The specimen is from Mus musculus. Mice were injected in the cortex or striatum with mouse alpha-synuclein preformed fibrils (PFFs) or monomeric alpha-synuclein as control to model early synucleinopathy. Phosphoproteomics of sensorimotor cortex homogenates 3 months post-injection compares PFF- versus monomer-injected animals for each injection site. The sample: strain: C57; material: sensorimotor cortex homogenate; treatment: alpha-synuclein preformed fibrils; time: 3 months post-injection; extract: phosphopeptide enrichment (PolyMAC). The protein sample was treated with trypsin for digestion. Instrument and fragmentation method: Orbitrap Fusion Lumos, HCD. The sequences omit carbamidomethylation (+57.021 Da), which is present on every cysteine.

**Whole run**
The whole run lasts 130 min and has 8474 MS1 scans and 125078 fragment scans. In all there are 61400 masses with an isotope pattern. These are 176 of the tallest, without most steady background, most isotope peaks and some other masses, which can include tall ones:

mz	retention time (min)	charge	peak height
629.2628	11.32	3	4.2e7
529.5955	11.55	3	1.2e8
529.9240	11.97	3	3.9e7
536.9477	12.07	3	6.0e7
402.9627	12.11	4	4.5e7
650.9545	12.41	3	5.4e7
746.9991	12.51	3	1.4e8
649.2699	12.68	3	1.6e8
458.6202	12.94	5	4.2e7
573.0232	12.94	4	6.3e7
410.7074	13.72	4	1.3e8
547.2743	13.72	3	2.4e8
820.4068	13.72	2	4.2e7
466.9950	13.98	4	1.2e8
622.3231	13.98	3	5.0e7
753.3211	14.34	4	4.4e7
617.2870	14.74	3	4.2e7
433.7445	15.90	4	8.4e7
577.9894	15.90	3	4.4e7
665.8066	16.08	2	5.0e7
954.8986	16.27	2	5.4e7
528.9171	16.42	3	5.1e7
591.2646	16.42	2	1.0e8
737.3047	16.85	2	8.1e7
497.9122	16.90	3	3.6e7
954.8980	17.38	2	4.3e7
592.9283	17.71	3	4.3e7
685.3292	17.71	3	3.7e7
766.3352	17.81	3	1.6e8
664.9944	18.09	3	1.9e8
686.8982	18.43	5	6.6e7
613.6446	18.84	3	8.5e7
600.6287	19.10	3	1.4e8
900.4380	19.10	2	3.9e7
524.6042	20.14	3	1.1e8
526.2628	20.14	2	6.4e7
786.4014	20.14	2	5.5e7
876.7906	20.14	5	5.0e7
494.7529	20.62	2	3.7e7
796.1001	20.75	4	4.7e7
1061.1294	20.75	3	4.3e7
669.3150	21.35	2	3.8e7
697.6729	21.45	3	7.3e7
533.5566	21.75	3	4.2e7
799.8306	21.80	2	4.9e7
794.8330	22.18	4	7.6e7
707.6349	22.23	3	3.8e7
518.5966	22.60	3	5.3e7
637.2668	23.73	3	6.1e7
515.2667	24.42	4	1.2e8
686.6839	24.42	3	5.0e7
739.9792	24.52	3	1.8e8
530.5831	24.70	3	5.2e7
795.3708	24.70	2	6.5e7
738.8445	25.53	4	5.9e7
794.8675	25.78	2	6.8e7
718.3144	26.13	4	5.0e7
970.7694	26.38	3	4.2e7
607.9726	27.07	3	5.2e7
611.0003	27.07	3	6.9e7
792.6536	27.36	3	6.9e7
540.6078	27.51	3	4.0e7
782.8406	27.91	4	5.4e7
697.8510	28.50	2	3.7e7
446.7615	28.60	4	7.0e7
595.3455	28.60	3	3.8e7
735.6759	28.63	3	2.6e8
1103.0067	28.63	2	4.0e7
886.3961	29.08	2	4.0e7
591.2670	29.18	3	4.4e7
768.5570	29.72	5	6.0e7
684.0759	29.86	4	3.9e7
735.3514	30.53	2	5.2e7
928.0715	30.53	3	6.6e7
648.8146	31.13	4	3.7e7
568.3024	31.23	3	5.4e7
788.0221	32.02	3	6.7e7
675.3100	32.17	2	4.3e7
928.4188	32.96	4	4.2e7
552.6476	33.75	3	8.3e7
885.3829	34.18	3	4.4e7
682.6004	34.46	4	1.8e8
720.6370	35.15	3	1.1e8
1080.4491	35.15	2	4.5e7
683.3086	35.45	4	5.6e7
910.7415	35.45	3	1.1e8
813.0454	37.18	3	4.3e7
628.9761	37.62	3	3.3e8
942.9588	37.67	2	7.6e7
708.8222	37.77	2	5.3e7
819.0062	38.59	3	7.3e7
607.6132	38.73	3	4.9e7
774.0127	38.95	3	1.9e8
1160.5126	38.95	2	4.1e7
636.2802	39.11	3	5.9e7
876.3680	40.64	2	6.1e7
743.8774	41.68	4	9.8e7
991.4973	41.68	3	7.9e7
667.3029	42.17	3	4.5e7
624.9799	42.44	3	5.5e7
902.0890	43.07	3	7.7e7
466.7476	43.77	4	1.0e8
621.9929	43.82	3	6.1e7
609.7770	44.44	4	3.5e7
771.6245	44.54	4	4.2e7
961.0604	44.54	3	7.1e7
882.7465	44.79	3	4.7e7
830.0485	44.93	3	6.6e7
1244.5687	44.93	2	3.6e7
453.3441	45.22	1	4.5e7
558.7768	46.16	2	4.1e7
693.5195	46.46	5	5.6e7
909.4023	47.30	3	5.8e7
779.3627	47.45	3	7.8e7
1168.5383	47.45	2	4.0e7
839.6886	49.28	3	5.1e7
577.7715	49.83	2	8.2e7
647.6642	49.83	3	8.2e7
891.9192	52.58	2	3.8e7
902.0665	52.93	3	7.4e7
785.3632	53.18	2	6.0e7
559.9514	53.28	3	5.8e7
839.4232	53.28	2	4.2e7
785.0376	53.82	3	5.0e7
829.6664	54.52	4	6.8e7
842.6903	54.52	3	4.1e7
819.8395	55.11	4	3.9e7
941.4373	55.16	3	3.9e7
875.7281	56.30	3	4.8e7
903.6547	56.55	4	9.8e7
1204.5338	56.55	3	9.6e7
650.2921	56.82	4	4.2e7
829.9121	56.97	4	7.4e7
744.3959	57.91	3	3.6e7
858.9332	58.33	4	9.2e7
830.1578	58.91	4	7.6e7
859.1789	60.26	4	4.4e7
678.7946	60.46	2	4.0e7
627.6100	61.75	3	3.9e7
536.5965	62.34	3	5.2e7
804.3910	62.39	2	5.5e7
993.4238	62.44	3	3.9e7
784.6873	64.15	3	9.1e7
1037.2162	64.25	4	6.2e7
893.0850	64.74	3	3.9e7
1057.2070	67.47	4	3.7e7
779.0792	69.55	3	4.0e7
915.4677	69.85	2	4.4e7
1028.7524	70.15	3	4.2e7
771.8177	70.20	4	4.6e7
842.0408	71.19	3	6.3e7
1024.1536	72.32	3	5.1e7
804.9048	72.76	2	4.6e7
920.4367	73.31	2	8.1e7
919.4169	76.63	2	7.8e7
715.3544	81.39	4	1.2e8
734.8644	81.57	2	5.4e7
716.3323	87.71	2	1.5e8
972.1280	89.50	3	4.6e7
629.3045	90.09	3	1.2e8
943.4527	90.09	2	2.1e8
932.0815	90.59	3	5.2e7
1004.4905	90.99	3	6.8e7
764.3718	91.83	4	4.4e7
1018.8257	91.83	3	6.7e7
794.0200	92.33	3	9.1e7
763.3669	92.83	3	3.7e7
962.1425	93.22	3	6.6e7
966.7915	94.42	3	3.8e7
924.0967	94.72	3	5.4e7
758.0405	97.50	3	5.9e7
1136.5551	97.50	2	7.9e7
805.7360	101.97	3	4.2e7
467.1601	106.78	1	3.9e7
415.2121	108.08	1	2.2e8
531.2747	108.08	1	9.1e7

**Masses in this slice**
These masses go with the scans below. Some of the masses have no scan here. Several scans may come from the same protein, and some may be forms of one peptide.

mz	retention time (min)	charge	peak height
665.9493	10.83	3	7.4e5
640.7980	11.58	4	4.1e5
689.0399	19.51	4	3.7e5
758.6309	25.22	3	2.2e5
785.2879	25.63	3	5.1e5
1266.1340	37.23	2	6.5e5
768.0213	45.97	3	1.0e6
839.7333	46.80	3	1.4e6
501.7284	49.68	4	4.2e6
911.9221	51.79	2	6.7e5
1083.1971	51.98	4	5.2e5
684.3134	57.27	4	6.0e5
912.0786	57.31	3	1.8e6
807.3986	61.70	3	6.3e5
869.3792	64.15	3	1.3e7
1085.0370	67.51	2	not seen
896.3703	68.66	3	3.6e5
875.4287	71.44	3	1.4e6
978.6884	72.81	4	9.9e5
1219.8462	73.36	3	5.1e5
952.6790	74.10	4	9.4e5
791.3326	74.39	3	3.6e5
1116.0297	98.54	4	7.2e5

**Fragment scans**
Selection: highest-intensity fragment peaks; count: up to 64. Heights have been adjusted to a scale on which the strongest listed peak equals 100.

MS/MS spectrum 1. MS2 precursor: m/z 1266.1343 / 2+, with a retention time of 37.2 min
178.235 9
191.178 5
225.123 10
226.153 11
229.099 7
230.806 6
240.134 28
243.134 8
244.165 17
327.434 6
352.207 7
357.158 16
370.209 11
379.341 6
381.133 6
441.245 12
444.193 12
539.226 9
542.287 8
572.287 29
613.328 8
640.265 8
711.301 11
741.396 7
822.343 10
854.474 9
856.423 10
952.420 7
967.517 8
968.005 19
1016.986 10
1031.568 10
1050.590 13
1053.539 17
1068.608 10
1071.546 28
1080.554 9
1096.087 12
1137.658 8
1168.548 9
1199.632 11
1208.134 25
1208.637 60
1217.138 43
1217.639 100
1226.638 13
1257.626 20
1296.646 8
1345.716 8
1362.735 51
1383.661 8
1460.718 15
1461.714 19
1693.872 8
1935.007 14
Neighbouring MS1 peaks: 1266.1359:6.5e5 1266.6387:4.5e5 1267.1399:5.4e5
Peak identities:
225.123 b2-H2O+
226.153 y2-H2O+
229.099 PM internal
243.134 b2+
244.165 y2+
357.158 PMQ internal
370.209 y4-H3PO4+
441.245 y5-H3PO4+
444.193 PMQS internal
539.226 y5+
542.287 y6-H3PO4+
572.287 PMQSK internal
613.328 y7-H3PO4+
640.265 y6+
711.301 y7+
741.396 y8-H3PO4+
822.343 y8-NH3+
854.474 y9-H3PO4+
856.423 b7+
967.517 y19-H3PO4++
1031.568 y20-H3PO4++
1050.590 y11-H3PO4+
1053.539 b9-H2O+
1071.546 b9+
1080.554 y20++
1096.087 y21-H3PO4++
1217.138 prec-H3PO4++
1217.639 prec-H3PO4++ iso1
1257.626 prec-NH3++
1296.646 b11+
1362.735 y14-H3PO4+
1460.718 y14+
1461.714 y14+ iso1
Suggested sequence: ELEKPMQSKPQSPVIQATAGS(+79.97)PK
Estimated probability: 99%
Competing matches: nothing close
From: Brefeldin A-inhibited guanine nucleotide-exchange protein 2 (Arfgef2, A2A5R2)

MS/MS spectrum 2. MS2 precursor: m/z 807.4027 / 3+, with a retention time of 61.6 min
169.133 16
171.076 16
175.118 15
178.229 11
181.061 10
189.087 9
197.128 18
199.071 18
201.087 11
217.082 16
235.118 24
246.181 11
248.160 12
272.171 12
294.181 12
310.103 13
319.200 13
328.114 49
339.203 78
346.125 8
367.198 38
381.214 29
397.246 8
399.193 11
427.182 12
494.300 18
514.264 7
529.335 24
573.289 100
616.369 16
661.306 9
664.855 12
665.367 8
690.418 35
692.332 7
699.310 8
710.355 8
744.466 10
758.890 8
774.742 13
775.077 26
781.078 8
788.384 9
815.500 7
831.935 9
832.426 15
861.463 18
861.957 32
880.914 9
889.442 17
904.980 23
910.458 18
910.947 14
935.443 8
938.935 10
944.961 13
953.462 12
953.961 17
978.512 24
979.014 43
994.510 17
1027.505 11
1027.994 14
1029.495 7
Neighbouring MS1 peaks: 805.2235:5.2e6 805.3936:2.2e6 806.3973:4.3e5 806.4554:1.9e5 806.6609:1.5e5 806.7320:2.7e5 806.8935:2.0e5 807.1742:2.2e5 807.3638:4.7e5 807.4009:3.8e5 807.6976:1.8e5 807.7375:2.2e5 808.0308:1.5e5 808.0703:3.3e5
Peak identities:
248.160 y2+
319.200 y3+
339.203 a4+
367.198 b4+
514.264 b5+
529.335 y5+
616.369 y6+
664.855 y13++
744.466 y7+
774.742 prec-H3PO4+++
775.077 prec-H3PO4+++ iso1
815.500 y8+
861.463 y17-H3PO4++
861.957 y17-H3PO4++ iso1
904.980 y18-H3PO4++
910.458 y17++
944.961 y18-H2O++
953.961 y18++
978.512 y19-H3PO4++
979.014 y19-H3PO4++ iso1
994.510 b10-H3PO4+
1027.505 y19++
Suggested sequence: (-17.03)-QVGVFSPARS(+79.97)PGTEEAKSPLATK
Estimated probability: 90%
Competing matches: nothing close
From: [F-actin]-monooxygenase MICAL3 (Mical3, Q8CJ19)

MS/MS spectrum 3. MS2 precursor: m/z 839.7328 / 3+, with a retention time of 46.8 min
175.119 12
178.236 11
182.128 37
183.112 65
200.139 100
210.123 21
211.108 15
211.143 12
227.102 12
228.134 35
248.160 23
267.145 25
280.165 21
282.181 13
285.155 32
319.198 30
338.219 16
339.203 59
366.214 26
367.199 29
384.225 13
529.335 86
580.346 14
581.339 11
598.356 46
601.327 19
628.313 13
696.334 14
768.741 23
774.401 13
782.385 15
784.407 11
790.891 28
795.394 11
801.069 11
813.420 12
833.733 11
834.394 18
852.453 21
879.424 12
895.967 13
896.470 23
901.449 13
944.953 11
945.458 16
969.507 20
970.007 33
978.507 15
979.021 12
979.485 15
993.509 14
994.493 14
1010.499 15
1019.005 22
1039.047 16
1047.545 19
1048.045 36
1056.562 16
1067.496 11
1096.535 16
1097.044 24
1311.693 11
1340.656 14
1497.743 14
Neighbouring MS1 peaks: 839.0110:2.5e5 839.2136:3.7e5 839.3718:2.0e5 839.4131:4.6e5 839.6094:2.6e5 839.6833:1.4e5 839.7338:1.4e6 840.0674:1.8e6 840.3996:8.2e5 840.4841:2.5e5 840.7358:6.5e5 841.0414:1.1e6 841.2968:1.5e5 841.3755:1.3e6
Compared with scan 2, this peptide measures about 96.99 Da heavier. The peaks in common include scan 2's y2+, y3+ and y5+.
Peak identities:
200.139 a2+
210.123 b2-H2O+
211.108 b2-NH3+
228.134 b2+
248.160 y2+
267.145 b3-H2O+
282.181 PLA internal
285.155 b3+
319.198 y3+
366.214 b4-H2O+
367.199 b4-NH3+
384.225 b4+
529.335 y5+
598.356 y6-H3PO4+
696.334 y6+
833.733 prec-H2O+++
901.449 y17-H3PO4++
944.953 y18-H3PO4++
945.458 y18-H3PO4++ iso1
1096.535 y21-H3PO4++
1097.044 y21-H3PO4++ iso1
Suggested sequence: QVGVFSPARS(+79.97)PGTEEAKS(+79.97)PLATK
Estimated probability: 75%
Competing matches: QVGVFSPARSPGT(+79.97)EEAKS(+79.97)PLATK (10%); anything else (15%)
Same sequence; the site is what is uncertain.
From: [F-actin]-monooxygenase MICAL3 (Mical3, Q8CJ19)

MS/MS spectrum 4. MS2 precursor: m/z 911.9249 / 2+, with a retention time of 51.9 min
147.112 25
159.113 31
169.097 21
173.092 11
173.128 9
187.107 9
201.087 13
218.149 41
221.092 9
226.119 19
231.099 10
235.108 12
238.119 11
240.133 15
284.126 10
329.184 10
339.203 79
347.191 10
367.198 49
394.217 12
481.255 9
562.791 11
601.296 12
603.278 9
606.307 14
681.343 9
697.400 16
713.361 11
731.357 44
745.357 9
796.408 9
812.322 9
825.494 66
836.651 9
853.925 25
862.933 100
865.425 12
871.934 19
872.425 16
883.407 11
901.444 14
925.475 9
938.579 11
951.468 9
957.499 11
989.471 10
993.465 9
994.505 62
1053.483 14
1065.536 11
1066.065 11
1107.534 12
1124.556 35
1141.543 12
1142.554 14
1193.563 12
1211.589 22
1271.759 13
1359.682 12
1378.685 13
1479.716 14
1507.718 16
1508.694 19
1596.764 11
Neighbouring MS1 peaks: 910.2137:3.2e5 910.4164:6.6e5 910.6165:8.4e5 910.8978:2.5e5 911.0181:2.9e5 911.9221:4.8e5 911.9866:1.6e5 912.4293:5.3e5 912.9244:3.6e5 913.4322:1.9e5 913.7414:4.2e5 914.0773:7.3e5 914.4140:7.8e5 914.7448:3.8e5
Against scan 2, this peptide measures about 597.35 Da lighter. Shared peaks include scan 2's b4+. Shifted by that mass: scan 2's y7+ to 147.112 (y1+ here), y8+ to 218.149 (y2+ here).
Peak identities:
147.112 y1+
169.097 PA internal
173.092 EA-CO internal
201.087 EA internal
218.149 y2+
231.099 TE internal
235.108 FS internal
240.133 a3+
329.184 y3-H2O+
339.203 a4+
347.191 y3+
367.198 b4+
562.791 y11-H3PO4++
601.296 b6+
606.307 y12-H3PO4++
731.357 y7+
862.933 prec-H3PO4++
994.505 b10-H3PO4+
1124.556 y11-H3PO4+
1211.589 y12-H3PO4+
1507.718 b15-H3PO4+
Suggested sequence: (-17.03)-QVGVFSPARS(+79.97)PGTEEAK
Estimated probability: 99%
Competing matches: nothing close
From: [F-actin]-monooxygenase MICAL3 (Mical3, Q8CJ19)

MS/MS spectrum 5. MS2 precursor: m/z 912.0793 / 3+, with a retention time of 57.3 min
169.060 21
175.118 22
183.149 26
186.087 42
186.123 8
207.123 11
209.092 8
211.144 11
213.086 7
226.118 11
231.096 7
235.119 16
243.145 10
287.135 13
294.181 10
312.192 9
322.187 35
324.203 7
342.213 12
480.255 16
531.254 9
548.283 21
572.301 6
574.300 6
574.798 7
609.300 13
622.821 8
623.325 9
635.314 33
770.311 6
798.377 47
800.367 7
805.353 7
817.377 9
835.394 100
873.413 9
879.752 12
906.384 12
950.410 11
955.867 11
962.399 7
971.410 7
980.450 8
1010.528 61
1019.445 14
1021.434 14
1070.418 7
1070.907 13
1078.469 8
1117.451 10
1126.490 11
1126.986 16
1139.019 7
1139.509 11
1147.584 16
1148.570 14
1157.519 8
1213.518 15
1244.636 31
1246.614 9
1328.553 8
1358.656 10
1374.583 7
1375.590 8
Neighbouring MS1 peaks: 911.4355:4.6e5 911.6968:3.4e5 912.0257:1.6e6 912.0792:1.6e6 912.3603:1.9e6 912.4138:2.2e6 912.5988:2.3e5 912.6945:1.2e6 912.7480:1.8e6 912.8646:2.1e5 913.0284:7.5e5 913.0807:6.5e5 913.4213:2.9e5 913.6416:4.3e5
Peak identities:
175.118 y1+
226.118 y3++
243.145 b2+
322.187 y2+
324.203 b3-H2O+
342.213 b3+
531.254 y4-NH3+
548.283 y4+
572.301 b5+
574.300 y9++
574.798 y9++ iso1
622.821 y10++
623.325 y10++ iso1
635.314 y5+
798.377 y6+
1010.528 y8+
1147.584 y9+
1244.636 y10+
Suggested sequence: KNVTES(+79.97)SSFSGGDNPHVLYSPEFR
Estimated probability: 30%
Competing matches: KNVTESSSFS(+79.97)GGDNPHVLYSPEFR (25%); KNVTESS(+79.97)SFSGGDNPHVLYSPEFR (20%); KNVTESSS(+79.97)FSGGDNPHVLYSPEFR (20%)
Same sequence; the site is what is uncertain.
From: Myelin-associated glycoprotein (Mag, P20917)

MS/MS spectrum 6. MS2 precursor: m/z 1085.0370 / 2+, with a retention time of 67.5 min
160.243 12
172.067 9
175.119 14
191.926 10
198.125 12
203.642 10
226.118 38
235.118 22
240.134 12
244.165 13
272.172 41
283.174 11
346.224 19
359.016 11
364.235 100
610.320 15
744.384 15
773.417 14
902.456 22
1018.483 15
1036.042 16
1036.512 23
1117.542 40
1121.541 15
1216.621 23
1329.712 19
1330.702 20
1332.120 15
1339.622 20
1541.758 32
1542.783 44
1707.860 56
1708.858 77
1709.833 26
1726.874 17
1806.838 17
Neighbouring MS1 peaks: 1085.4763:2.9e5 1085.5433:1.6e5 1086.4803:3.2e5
Peak identities:
175.119 y1+
235.118 HP internal
272.172 y2+
346.224 b3-H2O+
364.235 b3+
773.417 y7+
902.456 y8+
1036.042 prec-H3PO4++
1117.542 y10+
1121.541 b10-H2O+
1216.621 y11+
1329.712 y12+
1541.758 y14+
1707.860 y16-H3PO4+
1708.858 y16-H3PO4+ iso1
Suggested sequence: LLHPS(+79.97)PDLVSQEATLSEPR
Estimated probability: 99%
Competing matches: nothing close
From: C-Maf-inducing protein (Cmip, Q9D486)

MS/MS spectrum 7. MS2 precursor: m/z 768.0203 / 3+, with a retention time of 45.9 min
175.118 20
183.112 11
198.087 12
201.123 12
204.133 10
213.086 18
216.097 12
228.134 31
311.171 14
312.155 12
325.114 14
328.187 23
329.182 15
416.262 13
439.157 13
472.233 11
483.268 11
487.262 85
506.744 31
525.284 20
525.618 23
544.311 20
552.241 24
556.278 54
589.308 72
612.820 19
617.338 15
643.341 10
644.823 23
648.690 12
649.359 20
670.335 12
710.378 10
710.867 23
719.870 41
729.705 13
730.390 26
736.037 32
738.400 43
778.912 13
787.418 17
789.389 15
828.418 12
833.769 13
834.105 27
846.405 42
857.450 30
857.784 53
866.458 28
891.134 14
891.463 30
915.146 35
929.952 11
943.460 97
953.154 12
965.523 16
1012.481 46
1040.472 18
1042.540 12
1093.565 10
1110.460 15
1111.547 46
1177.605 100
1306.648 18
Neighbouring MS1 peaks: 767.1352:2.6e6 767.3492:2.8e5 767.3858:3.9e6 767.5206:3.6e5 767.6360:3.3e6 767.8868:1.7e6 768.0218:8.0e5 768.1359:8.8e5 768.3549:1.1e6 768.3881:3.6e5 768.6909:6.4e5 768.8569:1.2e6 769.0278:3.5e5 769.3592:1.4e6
Peak identities:
175.118 y1+
198.087 b2-H2O+
216.097 b2+
311.171 b3-H2O+
312.155 b3-NH3+
329.182 b3+
416.262 y4+
439.157 LSS(+79.97)A internal
483.268 y9++
556.278 b6-H3PO4+
589.308 y11++
644.823 y12-H2O++
710.378 y13++
738.400 y7+
866.458 y8+
965.523 y9+
1177.605 y11+
1306.648 y12+
Suggested sequence: QSLSS(+79.97)ADNLEPDVQGHQVAAR
Estimated probability: 60%
Competing matches: QSLS(+79.97)SADNLEPDVQGHQVAAR (35%)
Same sequence; the site is what is uncertain.
From: Brefeldin A-inhibited guanine nucleotide-exchange protein 2 (Arfgef2, A2A5R2)

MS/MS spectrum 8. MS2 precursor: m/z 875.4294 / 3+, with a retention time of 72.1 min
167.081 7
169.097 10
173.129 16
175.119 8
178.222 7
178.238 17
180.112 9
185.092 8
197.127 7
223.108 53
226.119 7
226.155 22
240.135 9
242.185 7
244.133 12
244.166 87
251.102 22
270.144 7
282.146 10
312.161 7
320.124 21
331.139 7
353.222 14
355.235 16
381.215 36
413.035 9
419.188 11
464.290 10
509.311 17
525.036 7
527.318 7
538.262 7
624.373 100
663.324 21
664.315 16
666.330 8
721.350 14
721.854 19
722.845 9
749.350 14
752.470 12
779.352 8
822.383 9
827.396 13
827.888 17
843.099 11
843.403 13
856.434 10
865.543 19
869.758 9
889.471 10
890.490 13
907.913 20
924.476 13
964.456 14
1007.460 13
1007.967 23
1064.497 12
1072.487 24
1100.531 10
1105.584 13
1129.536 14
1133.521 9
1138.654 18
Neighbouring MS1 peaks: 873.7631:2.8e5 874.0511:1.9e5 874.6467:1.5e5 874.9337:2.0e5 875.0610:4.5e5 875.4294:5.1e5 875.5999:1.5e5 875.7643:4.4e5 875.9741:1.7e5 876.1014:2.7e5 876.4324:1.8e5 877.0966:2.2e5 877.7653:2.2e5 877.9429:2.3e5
Peak identities:
167.081 PS-H2O internal
185.092 PS internal
197.127 VP internal
223.108 a2+
226.119 PQ internal
226.155 y2-H2O+
242.185 LK internal
244.166 y2+
251.102 b2+
282.146 PPS internal
320.124 b3-H2O+
381.215 PPSV internal
419.188 b4-H2O+
509.311 y5-H2O+
527.318 y5+
624.373 y6+
749.350 b7-H3PO4+
752.470 y7+
865.543 y8+
869.758 prec-NH3+++
889.471 y16++
964.456 y17-NH3++
1138.654 y10+
Suggested sequence: SYSVDKS(+79.97)PQDEGLCLLKPPSVPK
Estimated probability: 65%
Competing matches: SYS(+79.97)VDKSPQDEGLCLLKPPSVPK (25%)
Same sequence; the site is what is uncertain.
From: [F-actin]-monooxygenase MICAL3 (Mical3, Q8CJ19)

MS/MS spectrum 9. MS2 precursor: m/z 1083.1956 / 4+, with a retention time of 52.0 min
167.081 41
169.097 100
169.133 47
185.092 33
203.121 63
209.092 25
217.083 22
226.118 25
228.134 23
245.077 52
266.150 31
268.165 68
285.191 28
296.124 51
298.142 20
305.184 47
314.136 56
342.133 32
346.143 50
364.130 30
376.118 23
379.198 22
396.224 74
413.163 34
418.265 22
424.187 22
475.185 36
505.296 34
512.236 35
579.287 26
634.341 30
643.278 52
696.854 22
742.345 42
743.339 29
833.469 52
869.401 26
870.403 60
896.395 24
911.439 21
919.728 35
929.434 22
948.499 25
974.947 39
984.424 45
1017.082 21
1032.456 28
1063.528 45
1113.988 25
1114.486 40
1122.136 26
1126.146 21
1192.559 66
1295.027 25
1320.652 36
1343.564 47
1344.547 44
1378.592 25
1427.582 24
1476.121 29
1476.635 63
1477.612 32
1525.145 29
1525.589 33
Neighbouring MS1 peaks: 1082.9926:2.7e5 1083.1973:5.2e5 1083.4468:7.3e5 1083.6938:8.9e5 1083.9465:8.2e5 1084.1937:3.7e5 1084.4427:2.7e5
Peak identities:
203.121 a2+
268.165 PAV internal
296.124 PSE-H2O internal
298.142 EPA internal
305.184 y3+
314.136 PSE internal
346.143 b3+
376.118 MDE internal
396.224 PAVQ internal
413.163 DEPA internal
418.265 y4+
475.185 b4+
505.296 y5+
634.341 y6+
643.278 b6+
742.345 b7+
833.469 y8+
870.403 b8+
948.499 y9+
974.947 y18-H3PO4++
1032.456 y19-H3PO4++
1063.528 y10+
1113.988 y20-H3PO4++
1114.486 y20-H3PO4++ iso1
1192.559 y11+
1295.027 y23-H3PO4++
1320.652 y12+
1343.564 y24-H3PO4++
1525.145 y27-H3PO4++
1525.589 y26++
Suggested sequence: VMDEPAVQPSEPVS(+79.97)PSCDYDTET(+79.97)DEAKEDDAKESLSAK
Estimated probability: 40%
Competing matches: VMDEPAVQPSEPVS(+79.97)PSCDYDT(+79.97)ETDEAKEDDAKESLSAK (40%); VMDEPAVQPS(+79.97)EPVSPSCDYDTET(+79.97)DEAKEDDAKESLSAK (5%); VMDEPAVQPS(+79.97)EPVSPSCDYDT(+79.97)ETDEAKEDDAKESLSAK (5%)
Same sequence; the site is what is uncertain.
From: Diacylglycerol kinase eta (Dgkh, D3YXJ0)

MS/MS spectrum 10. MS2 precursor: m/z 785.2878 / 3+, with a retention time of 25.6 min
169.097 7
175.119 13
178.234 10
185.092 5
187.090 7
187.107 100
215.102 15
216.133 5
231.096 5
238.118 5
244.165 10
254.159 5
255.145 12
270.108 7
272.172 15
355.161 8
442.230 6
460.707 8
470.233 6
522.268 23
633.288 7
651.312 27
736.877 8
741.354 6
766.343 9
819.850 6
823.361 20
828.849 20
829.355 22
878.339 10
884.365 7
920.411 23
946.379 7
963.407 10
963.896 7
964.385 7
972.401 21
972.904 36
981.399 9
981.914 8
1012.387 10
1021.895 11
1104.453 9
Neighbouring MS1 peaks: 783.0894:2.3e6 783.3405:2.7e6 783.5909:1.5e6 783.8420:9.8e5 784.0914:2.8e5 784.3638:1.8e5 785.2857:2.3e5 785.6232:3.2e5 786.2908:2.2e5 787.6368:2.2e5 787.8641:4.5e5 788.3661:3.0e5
Peak identities:
175.119 y1+
187.107 a2+
215.102 b2+
231.096 TE internal
254.159 y2-H2O+
255.145 y2-NH3+
270.108 PGD internal
272.172 y2+
355.161 b4-H2O+
460.707 y8++
522.268 y4+
633.288 y5-H2O+
651.312 y5+
766.343 y6+
823.361 y7+
920.411 y8+
1104.453 y10-H3PO4+
Suggested sequence: DVGTEPRS(+79.97)DDDS(+79.97)PGDESYPR
Estimated probability: 55%
Competing matches: DVGT(+79.97)EPRSDDDS(+79.97)PGDESYPR (30%); anything else (15%)
Same sequence; the site is what is uncertain.
From: Lysosomal-trafficking regulator (Lyst, P97412)

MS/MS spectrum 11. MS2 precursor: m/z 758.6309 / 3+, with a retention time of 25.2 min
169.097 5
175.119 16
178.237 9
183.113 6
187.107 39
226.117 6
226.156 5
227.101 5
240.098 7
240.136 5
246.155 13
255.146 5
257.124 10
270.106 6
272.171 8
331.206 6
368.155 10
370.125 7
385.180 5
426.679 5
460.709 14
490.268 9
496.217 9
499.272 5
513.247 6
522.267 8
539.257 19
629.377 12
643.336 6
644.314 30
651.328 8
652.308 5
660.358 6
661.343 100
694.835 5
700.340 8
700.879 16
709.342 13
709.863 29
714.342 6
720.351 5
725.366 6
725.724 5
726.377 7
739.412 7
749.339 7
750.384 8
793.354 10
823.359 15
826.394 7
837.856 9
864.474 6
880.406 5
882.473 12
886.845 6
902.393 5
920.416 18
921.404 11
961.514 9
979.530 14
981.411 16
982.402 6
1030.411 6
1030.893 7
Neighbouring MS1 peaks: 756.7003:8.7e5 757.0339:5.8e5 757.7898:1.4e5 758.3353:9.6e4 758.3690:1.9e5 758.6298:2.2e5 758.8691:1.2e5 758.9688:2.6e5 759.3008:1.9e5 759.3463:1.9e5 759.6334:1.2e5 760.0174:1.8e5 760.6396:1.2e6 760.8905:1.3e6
Peak identities:
175.119 y1+
187.107 a2+
255.146 y2-NH3+
272.171 y2+
460.709 y8++
522.267 y4+
823.359 y7+
837.856 y15-H3PO4++
886.845 y15++
902.393 y8-H2O+
920.416 y8+
981.411 y18-H3PO4++
1030.411 y18++
Suggested sequence: DVGTEPRSDDDS(+79.97)PGDESYPR
Estimated probability: 65%
Competing matches: DVGTEPRS(+79.97)DDDSPGDESYPR (25%)
Same sequence; the site is what is uncertain.
From: Lysosomal-trafficking regulator (Lyst, P97412)

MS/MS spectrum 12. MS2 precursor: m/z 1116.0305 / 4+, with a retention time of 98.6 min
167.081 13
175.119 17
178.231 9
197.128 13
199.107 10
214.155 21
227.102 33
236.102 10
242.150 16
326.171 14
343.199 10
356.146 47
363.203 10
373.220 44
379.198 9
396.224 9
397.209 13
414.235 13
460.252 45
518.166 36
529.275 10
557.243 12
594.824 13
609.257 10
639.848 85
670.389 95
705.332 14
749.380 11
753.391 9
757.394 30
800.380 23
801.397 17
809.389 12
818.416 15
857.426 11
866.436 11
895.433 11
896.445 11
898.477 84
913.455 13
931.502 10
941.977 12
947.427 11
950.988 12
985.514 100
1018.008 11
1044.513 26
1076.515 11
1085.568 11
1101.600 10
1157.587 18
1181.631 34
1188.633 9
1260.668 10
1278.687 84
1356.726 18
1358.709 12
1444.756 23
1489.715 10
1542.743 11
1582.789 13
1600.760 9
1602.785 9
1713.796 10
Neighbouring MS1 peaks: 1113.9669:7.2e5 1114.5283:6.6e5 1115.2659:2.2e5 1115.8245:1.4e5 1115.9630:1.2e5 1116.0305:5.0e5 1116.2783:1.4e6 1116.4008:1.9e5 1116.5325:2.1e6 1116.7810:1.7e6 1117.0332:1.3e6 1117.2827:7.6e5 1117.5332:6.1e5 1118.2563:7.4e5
Peak identities:
175.119 y1+
197.128 PV internal
199.107 PT internal
214.155 a2+
227.102 PE internal
242.150 b2+
326.171 b3-NH3+
343.199 b3+
356.146 PEE internal
373.220 y3+
396.224 b4-H2O+
397.209 b4-NH3+
414.235 b4+
460.252 y4+
557.243 b5-NH3+
639.848 y12++
670.389 y6+
705.332 PHNVQE internal
800.380 b14-H2O++
809.389 b14++
857.426 b15-NH3++
895.433 b8-H2O+
898.477 y8+
913.455 b8+
941.977 b17-H2O++
950.988 b17++
985.514 y9+
1181.631 y11+
1260.668 y12-H2O+
1278.687 y12+
1444.756 y14-H3PO4+
1542.743 y14+
1600.760 y29++
Suggested sequence: QLTACPELPHNVQEILGLAQPEEPSS(+79.97)PS(+79.97)PPVSPMPLSPTR
Estimated probability: 70%
Competing matches: QLTACPELPHNVQEILGLAQPEEPS(+79.97)SPS(+79.97)PPVSPMPLSPTR (20%)
Same sequence; the site is what is uncertain.
From: TBC1 domain family member 17 (Tbc1d17, Q8BYH7)

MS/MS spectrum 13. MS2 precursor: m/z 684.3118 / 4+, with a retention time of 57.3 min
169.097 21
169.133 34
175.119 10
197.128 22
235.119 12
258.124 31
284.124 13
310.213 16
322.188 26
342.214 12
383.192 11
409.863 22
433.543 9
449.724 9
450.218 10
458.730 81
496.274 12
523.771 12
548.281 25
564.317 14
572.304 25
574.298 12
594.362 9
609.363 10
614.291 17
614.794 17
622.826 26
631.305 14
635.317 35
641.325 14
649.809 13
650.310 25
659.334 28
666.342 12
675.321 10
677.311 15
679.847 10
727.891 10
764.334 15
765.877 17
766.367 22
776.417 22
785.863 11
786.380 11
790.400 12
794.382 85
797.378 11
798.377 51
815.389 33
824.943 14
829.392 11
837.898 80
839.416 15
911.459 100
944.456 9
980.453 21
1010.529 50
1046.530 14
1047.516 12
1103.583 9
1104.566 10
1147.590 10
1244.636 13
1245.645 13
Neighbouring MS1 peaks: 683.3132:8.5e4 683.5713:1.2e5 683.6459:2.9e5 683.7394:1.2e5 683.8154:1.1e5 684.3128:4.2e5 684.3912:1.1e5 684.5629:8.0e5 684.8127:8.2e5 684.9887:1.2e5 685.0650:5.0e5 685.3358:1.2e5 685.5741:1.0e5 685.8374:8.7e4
Peak identities:
175.119 y1+
235.119 PH internal
322.188 y2+
342.214 b3+
548.281 y4+
572.304 b5+
574.298 y9++
622.826 y10++
635.317 y5+
641.325 b6-H2O+
659.334 b6+
679.847 y11++
765.877 y13++
785.863 y14-NH3++
794.382 y14++
798.377 y6+
815.389 b8-H3PO4+
829.392 y15-NH3++
837.898 y15++
911.459 y7+
1010.529 y8+
1147.590 y9+
1244.636 y10+
1245.645 y10+ iso1
Suggested sequence: KNVTESS(+79.97)SFSGGDNPHVLYSPEFR
Estimated probability: 50%
Competing matches: KNVTESSS(+79.97)FSGGDNPHVLYSPEFR (35%); KNVTES(+79.97)SSFSGGDNPHVLYSPEFR (10%)
Same sequence; the site is what is uncertain.
From: Myelin-associated glycoprotein (Mag, P20917)

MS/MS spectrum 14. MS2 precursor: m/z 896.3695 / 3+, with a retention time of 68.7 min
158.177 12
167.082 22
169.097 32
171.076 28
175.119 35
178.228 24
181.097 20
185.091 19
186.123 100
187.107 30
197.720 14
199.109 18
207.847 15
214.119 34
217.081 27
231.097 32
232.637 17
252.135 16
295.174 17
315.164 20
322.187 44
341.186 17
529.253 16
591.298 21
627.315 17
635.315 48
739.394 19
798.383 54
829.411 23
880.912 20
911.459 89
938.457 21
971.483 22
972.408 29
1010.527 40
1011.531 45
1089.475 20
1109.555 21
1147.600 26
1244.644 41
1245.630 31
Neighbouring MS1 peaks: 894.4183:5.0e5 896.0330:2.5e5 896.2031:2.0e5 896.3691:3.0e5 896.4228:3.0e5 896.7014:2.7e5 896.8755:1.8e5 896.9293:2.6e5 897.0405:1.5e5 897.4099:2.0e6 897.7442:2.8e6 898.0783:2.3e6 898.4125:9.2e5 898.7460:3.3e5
Peak identities:
167.082 SP-H2O internal
175.119 y1+
185.091 SP internal
186.123 a2+
214.119 b2+
231.097 TE internal
315.164 b3+
322.187 y2+
635.315 y5+
798.383 y6+
911.459 y7+
1010.527 y8+
1011.531 y8+ iso1
1147.600 y9+
1244.644 y10+
Suggested sequence: NVTES(+79.97)SSFS(+79.97)GGDNPHVLYSPEFR as its M+1 isotope
Estimated probability: 15%
Competing matches: NVTES(+79.97)SS(+79.97)FSGGDNPHVLYSPEFR as its M+1 isotope (15%); NVTESS(+79.97)SFS(+79.97)GGDNPHVLYSPEFR as its M+1 isotope (15%); NVTESS(+79.97)S(+79.97)FSGGDNPHVLYSPEFR as its M+1 isotope (15%); anything else (40%)
Same sequence; the site is what is uncertain.
From: Myelin-associated glycoprotein (Mag, P20917), if the peptide is right

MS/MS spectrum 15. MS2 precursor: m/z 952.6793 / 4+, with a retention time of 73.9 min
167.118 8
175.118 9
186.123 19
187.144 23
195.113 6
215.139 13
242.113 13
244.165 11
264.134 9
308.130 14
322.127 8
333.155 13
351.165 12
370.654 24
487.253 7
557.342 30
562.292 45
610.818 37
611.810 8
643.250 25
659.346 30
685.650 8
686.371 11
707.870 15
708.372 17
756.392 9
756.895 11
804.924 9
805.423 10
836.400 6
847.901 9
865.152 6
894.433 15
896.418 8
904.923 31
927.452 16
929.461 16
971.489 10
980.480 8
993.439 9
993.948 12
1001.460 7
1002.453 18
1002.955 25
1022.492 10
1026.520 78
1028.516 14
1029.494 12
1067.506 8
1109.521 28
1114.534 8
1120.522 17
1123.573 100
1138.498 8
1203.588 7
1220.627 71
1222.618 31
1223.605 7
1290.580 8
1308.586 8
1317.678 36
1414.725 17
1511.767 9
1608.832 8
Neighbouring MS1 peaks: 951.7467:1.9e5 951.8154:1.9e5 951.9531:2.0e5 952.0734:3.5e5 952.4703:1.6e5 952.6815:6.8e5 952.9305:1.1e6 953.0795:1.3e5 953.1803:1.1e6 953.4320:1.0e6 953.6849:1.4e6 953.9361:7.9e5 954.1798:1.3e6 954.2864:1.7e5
Peak identities:
167.118 PP-CO internal
175.118 y1+
186.123 y3-H2O++
187.144 a2+
195.113 PP internal
215.139 b2+
244.165 a3+
487.253 b5+
557.342 y5+
562.292 y10++
610.818 y11++
643.250 PPSS(+79.97)PP internal
659.346 y12++
686.371 y6+
707.870 y13++
708.372 y13++ iso1
756.392 y14++
756.895 y14++ iso1
804.924 y15++
805.423 y15++ iso1
929.461 y8+
980.480 y18++
1026.520 y9+
1123.573 y10+
1138.498 b11+
1203.588 y11-NH3+
1220.627 y11+
1308.586 b13-H2O+
1317.678 y12+
1414.725 y13+
1511.767 y14+
1608.832 y15+
Suggested sequence: TLGSQSFNTSDSTMLT(+79.97)PPSS(+79.97)PPPPPPPNEEPATLR
Estimated probability: 25%
Competing matches: TLGSQSFNTSDS(+79.97)TMLT(+79.97)PPSSPPPPPPPNEEPATLR (10%); TLGSQSFNTSDSTMLT(+79.97)PPS(+79.97)SPPPPPPPNEEPATLR (5%); TLGSQSFNTSDS(+79.97)TMLTPPSS(+79.97)PPPPPPPNEEPATLR (5%); anything else (55%)
Same sequence; the site is what is uncertain.
From: [F-actin]-monooxygenase MICAL3 (Mical3, Q8CJ19), if the peptide is right

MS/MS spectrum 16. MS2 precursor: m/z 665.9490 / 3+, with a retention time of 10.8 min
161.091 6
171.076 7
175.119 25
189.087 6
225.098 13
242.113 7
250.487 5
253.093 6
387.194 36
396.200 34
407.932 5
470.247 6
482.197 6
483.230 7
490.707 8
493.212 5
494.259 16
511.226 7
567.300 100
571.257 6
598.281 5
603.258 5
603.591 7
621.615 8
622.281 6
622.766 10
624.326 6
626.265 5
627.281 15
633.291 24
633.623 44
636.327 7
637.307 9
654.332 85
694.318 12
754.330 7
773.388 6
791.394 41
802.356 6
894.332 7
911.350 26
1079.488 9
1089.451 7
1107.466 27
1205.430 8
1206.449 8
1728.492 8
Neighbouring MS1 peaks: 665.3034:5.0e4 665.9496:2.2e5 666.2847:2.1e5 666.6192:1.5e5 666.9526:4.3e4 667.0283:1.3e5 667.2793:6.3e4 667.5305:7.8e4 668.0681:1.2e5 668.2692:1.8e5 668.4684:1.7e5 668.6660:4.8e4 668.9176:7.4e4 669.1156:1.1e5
Peak identities:
161.091 a2+
171.076 b2-H2O+
175.119 y1+
189.087 b2+
225.098 HS internal
242.113 b3-H2O+
253.093 HD internal
387.194 y7-H2O++
396.200 y7++
470.247 y4+
483.230 a5+
493.212 b5-H2O+
494.259 y9++
511.226 b5+
567.300 y5+
603.258 y16+++
603.591 y16+++ iso1
622.766 b12-H3PO4++
633.291 prec-H3PO4+++
633.623 prec-H3PO4+++ iso1
636.327 y6-H2O+
637.307 y6-NH3+
654.332 y6+
694.318 y13-H3PO4++
773.388 y7-H2O+
791.394 y7+
1107.466 b11-H3PO4+
Suggested sequence: STANHDSES(+79.97)PVHSPSAHR
Estimated probability: 80%
Competing matches: STANHDS(+79.97)ESPVHSPSAHR (15%)
Same sequence; the site is what is uncertain.
From: Lysosomal-trafficking regulator (Lyst, P97412)

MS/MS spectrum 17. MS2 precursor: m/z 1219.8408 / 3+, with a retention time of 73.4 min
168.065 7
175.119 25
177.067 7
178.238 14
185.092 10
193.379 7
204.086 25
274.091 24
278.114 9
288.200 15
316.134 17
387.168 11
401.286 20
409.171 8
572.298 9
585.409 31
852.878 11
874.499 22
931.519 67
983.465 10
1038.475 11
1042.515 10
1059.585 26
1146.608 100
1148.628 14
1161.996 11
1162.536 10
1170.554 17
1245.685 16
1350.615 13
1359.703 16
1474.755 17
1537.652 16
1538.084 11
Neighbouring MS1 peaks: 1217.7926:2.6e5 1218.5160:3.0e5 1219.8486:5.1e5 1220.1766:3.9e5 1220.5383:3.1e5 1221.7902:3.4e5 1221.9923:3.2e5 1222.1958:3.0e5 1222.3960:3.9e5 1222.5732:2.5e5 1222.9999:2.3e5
Peak identities:
175.119 y1+
288.200 y2+
401.286 y3+
585.409 y5+
874.499 y8+
931.519 y9+
1059.585 y10+
1146.608 y11+
1245.685 y12+
1359.703 y13+
1474.755 y14+
Suggested sequence: VT(+79.97)KQN(+0.98)S(+79.97)LNDECCQSDLEDNVSQGSSDALLLR as its M+1 isotope
Estimated probability: 25%
Competing matches: VT(+79.97)KQNS(+79.97)LN(+0.98)DECCQSDLEDNVSQGSSDALLLR as its M+1 isotope (25%); VTKQNS(+79.97)LNDECCQS(+79.97)DLEDNVSQGSSDALLLR as its M+2 isotope (15%); VT(+79.97)KQNSLNDECCQS(+79.97)DLEDNVSQGSSDALLLR as its M+2 isotope (10%); anything else (25%)
From: BTB/POZ domain-containing protein KCTD8 (Kctd8, Q50H33), if the peptide is right

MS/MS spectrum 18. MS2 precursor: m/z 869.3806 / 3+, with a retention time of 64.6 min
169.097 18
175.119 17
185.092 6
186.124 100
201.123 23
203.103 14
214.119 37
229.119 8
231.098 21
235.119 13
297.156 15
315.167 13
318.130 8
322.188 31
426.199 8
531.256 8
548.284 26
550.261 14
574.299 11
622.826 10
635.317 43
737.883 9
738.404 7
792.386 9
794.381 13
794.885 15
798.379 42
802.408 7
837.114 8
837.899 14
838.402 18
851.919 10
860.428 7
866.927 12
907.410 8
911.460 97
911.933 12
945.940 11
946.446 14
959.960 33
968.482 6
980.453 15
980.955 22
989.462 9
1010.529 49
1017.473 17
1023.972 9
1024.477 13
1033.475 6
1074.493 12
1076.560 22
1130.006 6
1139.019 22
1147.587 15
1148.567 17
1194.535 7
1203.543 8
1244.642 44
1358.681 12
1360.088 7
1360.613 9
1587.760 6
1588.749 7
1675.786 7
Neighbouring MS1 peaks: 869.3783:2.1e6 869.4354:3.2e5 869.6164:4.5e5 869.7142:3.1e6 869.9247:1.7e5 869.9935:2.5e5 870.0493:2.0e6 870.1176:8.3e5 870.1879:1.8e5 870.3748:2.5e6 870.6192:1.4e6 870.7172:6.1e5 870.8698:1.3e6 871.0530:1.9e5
Peak identities:
175.119 y1+
185.092 SP internal
186.124 a2+
201.123 VT internal
203.103 TE-CO internal
214.119 b2+
231.098 TE internal
235.119 PH internal
297.156 b3-H2O+
315.167 b3+
318.130 TES internal
322.188 y2+
426.199 b4-H2O+
531.256 y4-NH3+
548.284 y4+
574.299 y9++
622.826 y10++
635.317 y5+
794.381 y14++
794.885 y14++ iso1
798.379 y6+
837.899 y15++
838.402 y15++ iso1
911.460 y7+
945.940 y17-H3PO4++
946.446 y17-H3PO4++ iso1
989.462 y18-H3PO4++
1010.529 y8+
1147.587 y9+
1244.642 y10+
1358.681 y11+
1587.760 y14+
Suggested sequence: NVTESSS(+79.97)FSGGDNPHVLYSPEFR
Estimated probability: 85%
Competing matches: NVTESS(+79.97)SFSGGDNPHVLYSPEFR (10%)
Same sequence; the site is what is uncertain.
From: Myelin-associated glycoprotein (Mag, P20917)

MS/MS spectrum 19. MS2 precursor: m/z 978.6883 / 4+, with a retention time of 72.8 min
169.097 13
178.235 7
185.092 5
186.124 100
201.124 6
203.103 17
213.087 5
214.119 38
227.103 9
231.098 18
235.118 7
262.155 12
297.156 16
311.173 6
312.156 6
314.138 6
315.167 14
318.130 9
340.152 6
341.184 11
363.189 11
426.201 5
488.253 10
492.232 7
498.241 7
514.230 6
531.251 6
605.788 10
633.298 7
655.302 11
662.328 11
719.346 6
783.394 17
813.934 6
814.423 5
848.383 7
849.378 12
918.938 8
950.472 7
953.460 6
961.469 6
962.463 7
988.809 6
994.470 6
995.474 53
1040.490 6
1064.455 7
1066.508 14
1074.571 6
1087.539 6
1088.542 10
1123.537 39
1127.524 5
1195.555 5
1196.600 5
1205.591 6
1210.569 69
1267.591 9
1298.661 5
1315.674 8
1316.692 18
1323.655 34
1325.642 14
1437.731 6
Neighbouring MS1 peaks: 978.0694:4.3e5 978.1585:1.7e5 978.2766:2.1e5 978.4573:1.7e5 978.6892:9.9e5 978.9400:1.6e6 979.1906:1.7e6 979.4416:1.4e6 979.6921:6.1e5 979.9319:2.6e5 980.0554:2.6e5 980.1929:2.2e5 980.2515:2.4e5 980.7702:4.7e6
Peak identities:
169.097 AP internal
185.092 PD-CO internal
186.124 a2+
201.124 VT internal
203.103 TE-CO internal
213.087 PD internal
214.119 b2+
227.103 PE internal
231.098 TE internal
235.118 PH internal
297.156 b3-H2O+
315.167 b3+
318.130 TES internal
341.184 PDK internal
363.189 y3+
426.201 b4-H2O+
492.232 y4+
498.241 y8++
531.251 b5+
605.788 y11++
655.302 y5+
662.328 y12++
783.394 y6+
953.460 y24+++
961.469 y17-H3PO4++
995.474 y8+
1066.508 y9+
1123.537 y10+
1127.524 y30+++
1210.569 y11+
1323.655 y12+
Suggested sequence: NVTESSSFSGGDNPHVLYS(+79.97)PEFRISGAPDKYESEK as its M+1 isotope
Estimated probability: 65%
Competing matches: NVTESS(+79.97)SFSGGDN(+0.98)PHVLYSPEFRISGAPDKYESEK (5%); NVTESSSFSGGDNPHVLY(+79.97)SPEFRISGAPDKYESEK as its M+1 isotope (5%); anything else (25%)
From: Myelin-associated glycoprotein (Mag, P20917), if the peptide is right

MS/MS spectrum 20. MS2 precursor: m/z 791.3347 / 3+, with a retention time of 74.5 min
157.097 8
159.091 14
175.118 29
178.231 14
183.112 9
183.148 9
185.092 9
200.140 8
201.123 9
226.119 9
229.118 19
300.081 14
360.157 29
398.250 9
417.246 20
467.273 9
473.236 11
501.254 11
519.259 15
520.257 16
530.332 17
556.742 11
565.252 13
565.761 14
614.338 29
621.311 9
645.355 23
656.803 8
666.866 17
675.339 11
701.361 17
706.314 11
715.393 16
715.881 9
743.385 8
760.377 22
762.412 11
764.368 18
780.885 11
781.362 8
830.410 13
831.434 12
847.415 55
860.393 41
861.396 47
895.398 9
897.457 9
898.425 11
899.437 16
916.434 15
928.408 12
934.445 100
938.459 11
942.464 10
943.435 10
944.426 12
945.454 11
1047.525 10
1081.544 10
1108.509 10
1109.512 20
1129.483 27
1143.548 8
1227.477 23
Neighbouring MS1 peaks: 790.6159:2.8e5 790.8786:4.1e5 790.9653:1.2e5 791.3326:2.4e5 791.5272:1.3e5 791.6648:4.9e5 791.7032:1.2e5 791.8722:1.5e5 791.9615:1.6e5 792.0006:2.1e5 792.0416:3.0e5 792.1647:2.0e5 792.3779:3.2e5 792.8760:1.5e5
Peak identities:
175.118 y1+
183.112 LS-H2O internal
201.123 LS internal
229.118 DL internal
398.250 b3+
417.246 y3+
467.273 b4-H3PO4+
530.332 y4+
565.252 b4+
614.338 b5-H3PO4+
645.355 y5+
701.361 b6-H3PO4+
760.377 y6+
830.410 b7-H3PO4+
847.415 y7+
916.434 y8-H2O+
934.445 y8+
945.454 b8-H3PO4+
1047.525 y9+
1227.477 b10-H3PO4+
Suggested sequence: RQLS(+79.97)FSEDS(+79.97)DLSSDDILER
Estimated probability: 85%
Competing matches: anything else (15%)
From: [F-actin]-monooxygenase MICAL3 (Mical3, Q8CJ19)

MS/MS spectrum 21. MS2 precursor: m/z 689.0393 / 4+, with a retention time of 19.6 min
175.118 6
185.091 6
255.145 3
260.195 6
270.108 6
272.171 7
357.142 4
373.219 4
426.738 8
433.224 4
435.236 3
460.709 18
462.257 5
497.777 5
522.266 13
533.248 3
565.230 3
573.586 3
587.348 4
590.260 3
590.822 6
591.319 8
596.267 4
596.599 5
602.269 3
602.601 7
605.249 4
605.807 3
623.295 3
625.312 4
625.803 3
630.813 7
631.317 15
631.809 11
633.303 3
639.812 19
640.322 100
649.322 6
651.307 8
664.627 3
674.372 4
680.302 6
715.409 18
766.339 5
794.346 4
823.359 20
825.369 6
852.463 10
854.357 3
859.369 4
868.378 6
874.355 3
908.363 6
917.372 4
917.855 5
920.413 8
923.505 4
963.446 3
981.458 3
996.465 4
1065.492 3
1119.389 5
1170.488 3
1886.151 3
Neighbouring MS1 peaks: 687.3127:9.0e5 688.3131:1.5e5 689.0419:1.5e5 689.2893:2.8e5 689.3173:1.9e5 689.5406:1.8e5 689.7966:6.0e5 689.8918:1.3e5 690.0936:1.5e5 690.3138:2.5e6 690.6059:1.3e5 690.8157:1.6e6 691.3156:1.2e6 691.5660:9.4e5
Peak identities:
175.118 y1+
255.145 y2-NH3+
270.108 PGD internal
272.171 y2+
435.236 y3+
460.709 y8++
522.266 y4+
633.303 y5-H2O+
651.307 y5+
766.339 y6+
823.359 y7+
825.369 b15-NH3++
868.378 b16-H3PO4++
908.363 b16-H2O++
917.372 b16++
920.413 y8+
963.446 b9-H2O+
981.458 b9+
Suggested sequence: VDHKDVGTEPRSDDDS(+79.97)PGDESYPR
Estimated probability: 55%
Competing matches: VDHKDVGTEPRS(+79.97)DDDSPGDESYPR (30%); anything else (15%)
Same sequence; the site is what is uncertain.
From: Lysosomal-trafficking regulator (Lyst, P97412)

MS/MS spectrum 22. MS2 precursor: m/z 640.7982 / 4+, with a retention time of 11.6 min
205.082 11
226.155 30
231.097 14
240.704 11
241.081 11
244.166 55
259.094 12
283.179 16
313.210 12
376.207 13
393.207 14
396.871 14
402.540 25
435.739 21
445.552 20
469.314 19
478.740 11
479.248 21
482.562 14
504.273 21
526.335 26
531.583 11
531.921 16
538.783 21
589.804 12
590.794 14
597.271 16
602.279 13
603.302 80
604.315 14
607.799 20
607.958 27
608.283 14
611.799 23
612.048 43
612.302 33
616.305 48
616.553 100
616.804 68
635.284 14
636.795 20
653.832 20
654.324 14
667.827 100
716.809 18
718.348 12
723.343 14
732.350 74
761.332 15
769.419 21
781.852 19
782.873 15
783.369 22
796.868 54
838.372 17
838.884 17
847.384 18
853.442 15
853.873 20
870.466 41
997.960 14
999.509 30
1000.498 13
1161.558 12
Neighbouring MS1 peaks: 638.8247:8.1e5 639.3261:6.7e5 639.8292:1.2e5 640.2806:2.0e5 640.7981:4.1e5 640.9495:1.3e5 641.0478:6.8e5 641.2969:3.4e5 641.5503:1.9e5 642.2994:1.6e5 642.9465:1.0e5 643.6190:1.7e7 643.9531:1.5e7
Peak identities:
226.155 y2-H2O+
231.097 ET internal
241.081 EE-H2O internal
244.166 y2+
259.094 EE internal
283.179 PKG internal
313.210 b2+
376.207 y7-H2O++
435.739 y8++
469.314 y4+
504.273 b9++
526.335 y5+
538.783 b10-H3PO4++
603.302 b11-H3PO4++
616.305 prec-H3PO4++++
616.553 prec-H3PO4++++ iso1
616.804 prec-H3PO4++++ iso2
667.827 b12-H3PO4++
716.809 b12++
732.350 b13-H3PO4++
769.419 y7+
796.868 b14-H3PO4++
847.384 b15-H3PO4++
853.442 y8-NH3+
870.466 y8+
999.509 y9+
Suggested sequence: RRPPKGEEGS(+79.97)EEEETENGPKPK
Estimated probability: 99%
Competing matches: nothing close
From: RNA polymerase-associated protein CTR9 homolog (Ctr9, Q62018)

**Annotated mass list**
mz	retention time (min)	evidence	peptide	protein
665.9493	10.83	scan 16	STANHDSES(+79.97)PVHSPSAHR (site uncertain)	Lyst
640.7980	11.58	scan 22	RRPPKGEEGS(+79.97)EEEETENGPKPK	Ctr9
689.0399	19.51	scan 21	VDHKDVGTEPRSDDDS(+79.97)PGDESYPR (site uncertain)	Lyst
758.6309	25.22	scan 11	DVGTEPRSDDDS(+79.97)PGDESYPR (site uncertain)	Lyst
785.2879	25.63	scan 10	DVGTEPRS(+79.97)DDDS(+79.97)PGDESYPR (site uncertain)	Lyst
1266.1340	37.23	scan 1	ELEKPMQSKPQSPVIQATAGS(+79.97)PK	Arfgef2
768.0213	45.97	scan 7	QSLSS(+79.97)ADNLEPDVQGHQVAAR (site uncertain)	Arfgef2
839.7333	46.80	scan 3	QVGVFSPARS(+79.97)PGTEEAKS(+79.97)PLATK (site uncertain)	Mical3
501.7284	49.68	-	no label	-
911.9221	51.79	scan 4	(-17.03)-QVGVFSPARS(+79.97)PGTEEAK	Mical3
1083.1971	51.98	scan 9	VMDEPAVQPSEPVS(+79.97)PSCDYDTET(+79.97)DEAKEDDAKESLSAK (site uncertain)	Dgkh
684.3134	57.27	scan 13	KNVTESS(+79.97)SFSGGDNPHVLYSPEFR (site uncertain)	Mag
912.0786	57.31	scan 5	KNVTES(+79.97)SSFSGGDNPHVLYSPEFR (site uncertain)	Mag
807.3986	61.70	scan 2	(-17.03)-QVGVFSPARS(+79.97)PGTEEAKSPLATK	Mical3
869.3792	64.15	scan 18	NVTESSS(+79.97)FSGGDNPHVLYSPEFR (site uncertain)	Mag
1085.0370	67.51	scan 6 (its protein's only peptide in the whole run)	LLHPS(+79.97)PDLVSQEATLSEPR	Cmip (rests on one peptide)
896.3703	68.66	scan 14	NVTES(+79.97)SSFS(+79.97)GGDNPHVLYSPEFR as its M+1 isotope (only a guess)	Mag, if the peptide is right
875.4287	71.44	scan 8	SYSVDKS(+79.97)PQDEGLCLLKPPSVPK (site uncertain)	Mical3
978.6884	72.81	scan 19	NVTESSSFSGGDNPHVLYS(+79.97)PEFRISGAPDKYESEK as its M+1 isotope (uncertain)	Mag, if the peptide is right
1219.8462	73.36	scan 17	VT(+79.97)KQN(+0.98)S(+79.97)LNDECCQSDLEDNVSQGSSDALLLR as its M+1 isotope (only a guess)	Kctd8, if the peptide is right
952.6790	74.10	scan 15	TLGSQSFNTSDSTMLT(+79.97)PPSS(+79.97)PPPPPPPNEEPATLR (only a guess)	Mical3, if the peptide is right
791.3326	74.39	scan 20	RQLS(+79.97)FSEDS(+79.97)DLSSDDILER	Mical3
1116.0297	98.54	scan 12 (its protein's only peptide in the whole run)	QLTACPELPHNVQEILGLAQPEEPSS(+79.97)PS(+79.97)PPVSPMPLSPTR (site uncertain)	Tbc1d17 (rests on one peptide)

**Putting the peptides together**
- Scans 1 and 7: 2 peptides of Brefeldin A-inhibited guanine nucleotide-exchange protein 2 (Arfgef2, A2A5R2). These scans cover residues 207-229 and 352-372 of its 1792 residues.
- Scans 2, 3, 4, 8 and 20: 4 peptides of [F-actin]-monooxygenase MICAL3 (Mical3, Q8CJ19). These scans cover residues 1162-1184, 1363-1385 and 1780-1798 of its 1993 residues. Scan 15 may belong here too.
- Scans 5, 13 and 18: 2 peptides of Myelin-associated glycoprotein (Mag, P20917). These scans cover residues 540-563 of its 627 residues. Scans 14 and 19 may belong here too.
- Scans 10, 11, 16 and 21: 3 peptides of Lysosomal-trafficking regulator (Lyst, P97412). These scans cover residues 2192-2215 and 2552-2569 of its 3788 residues.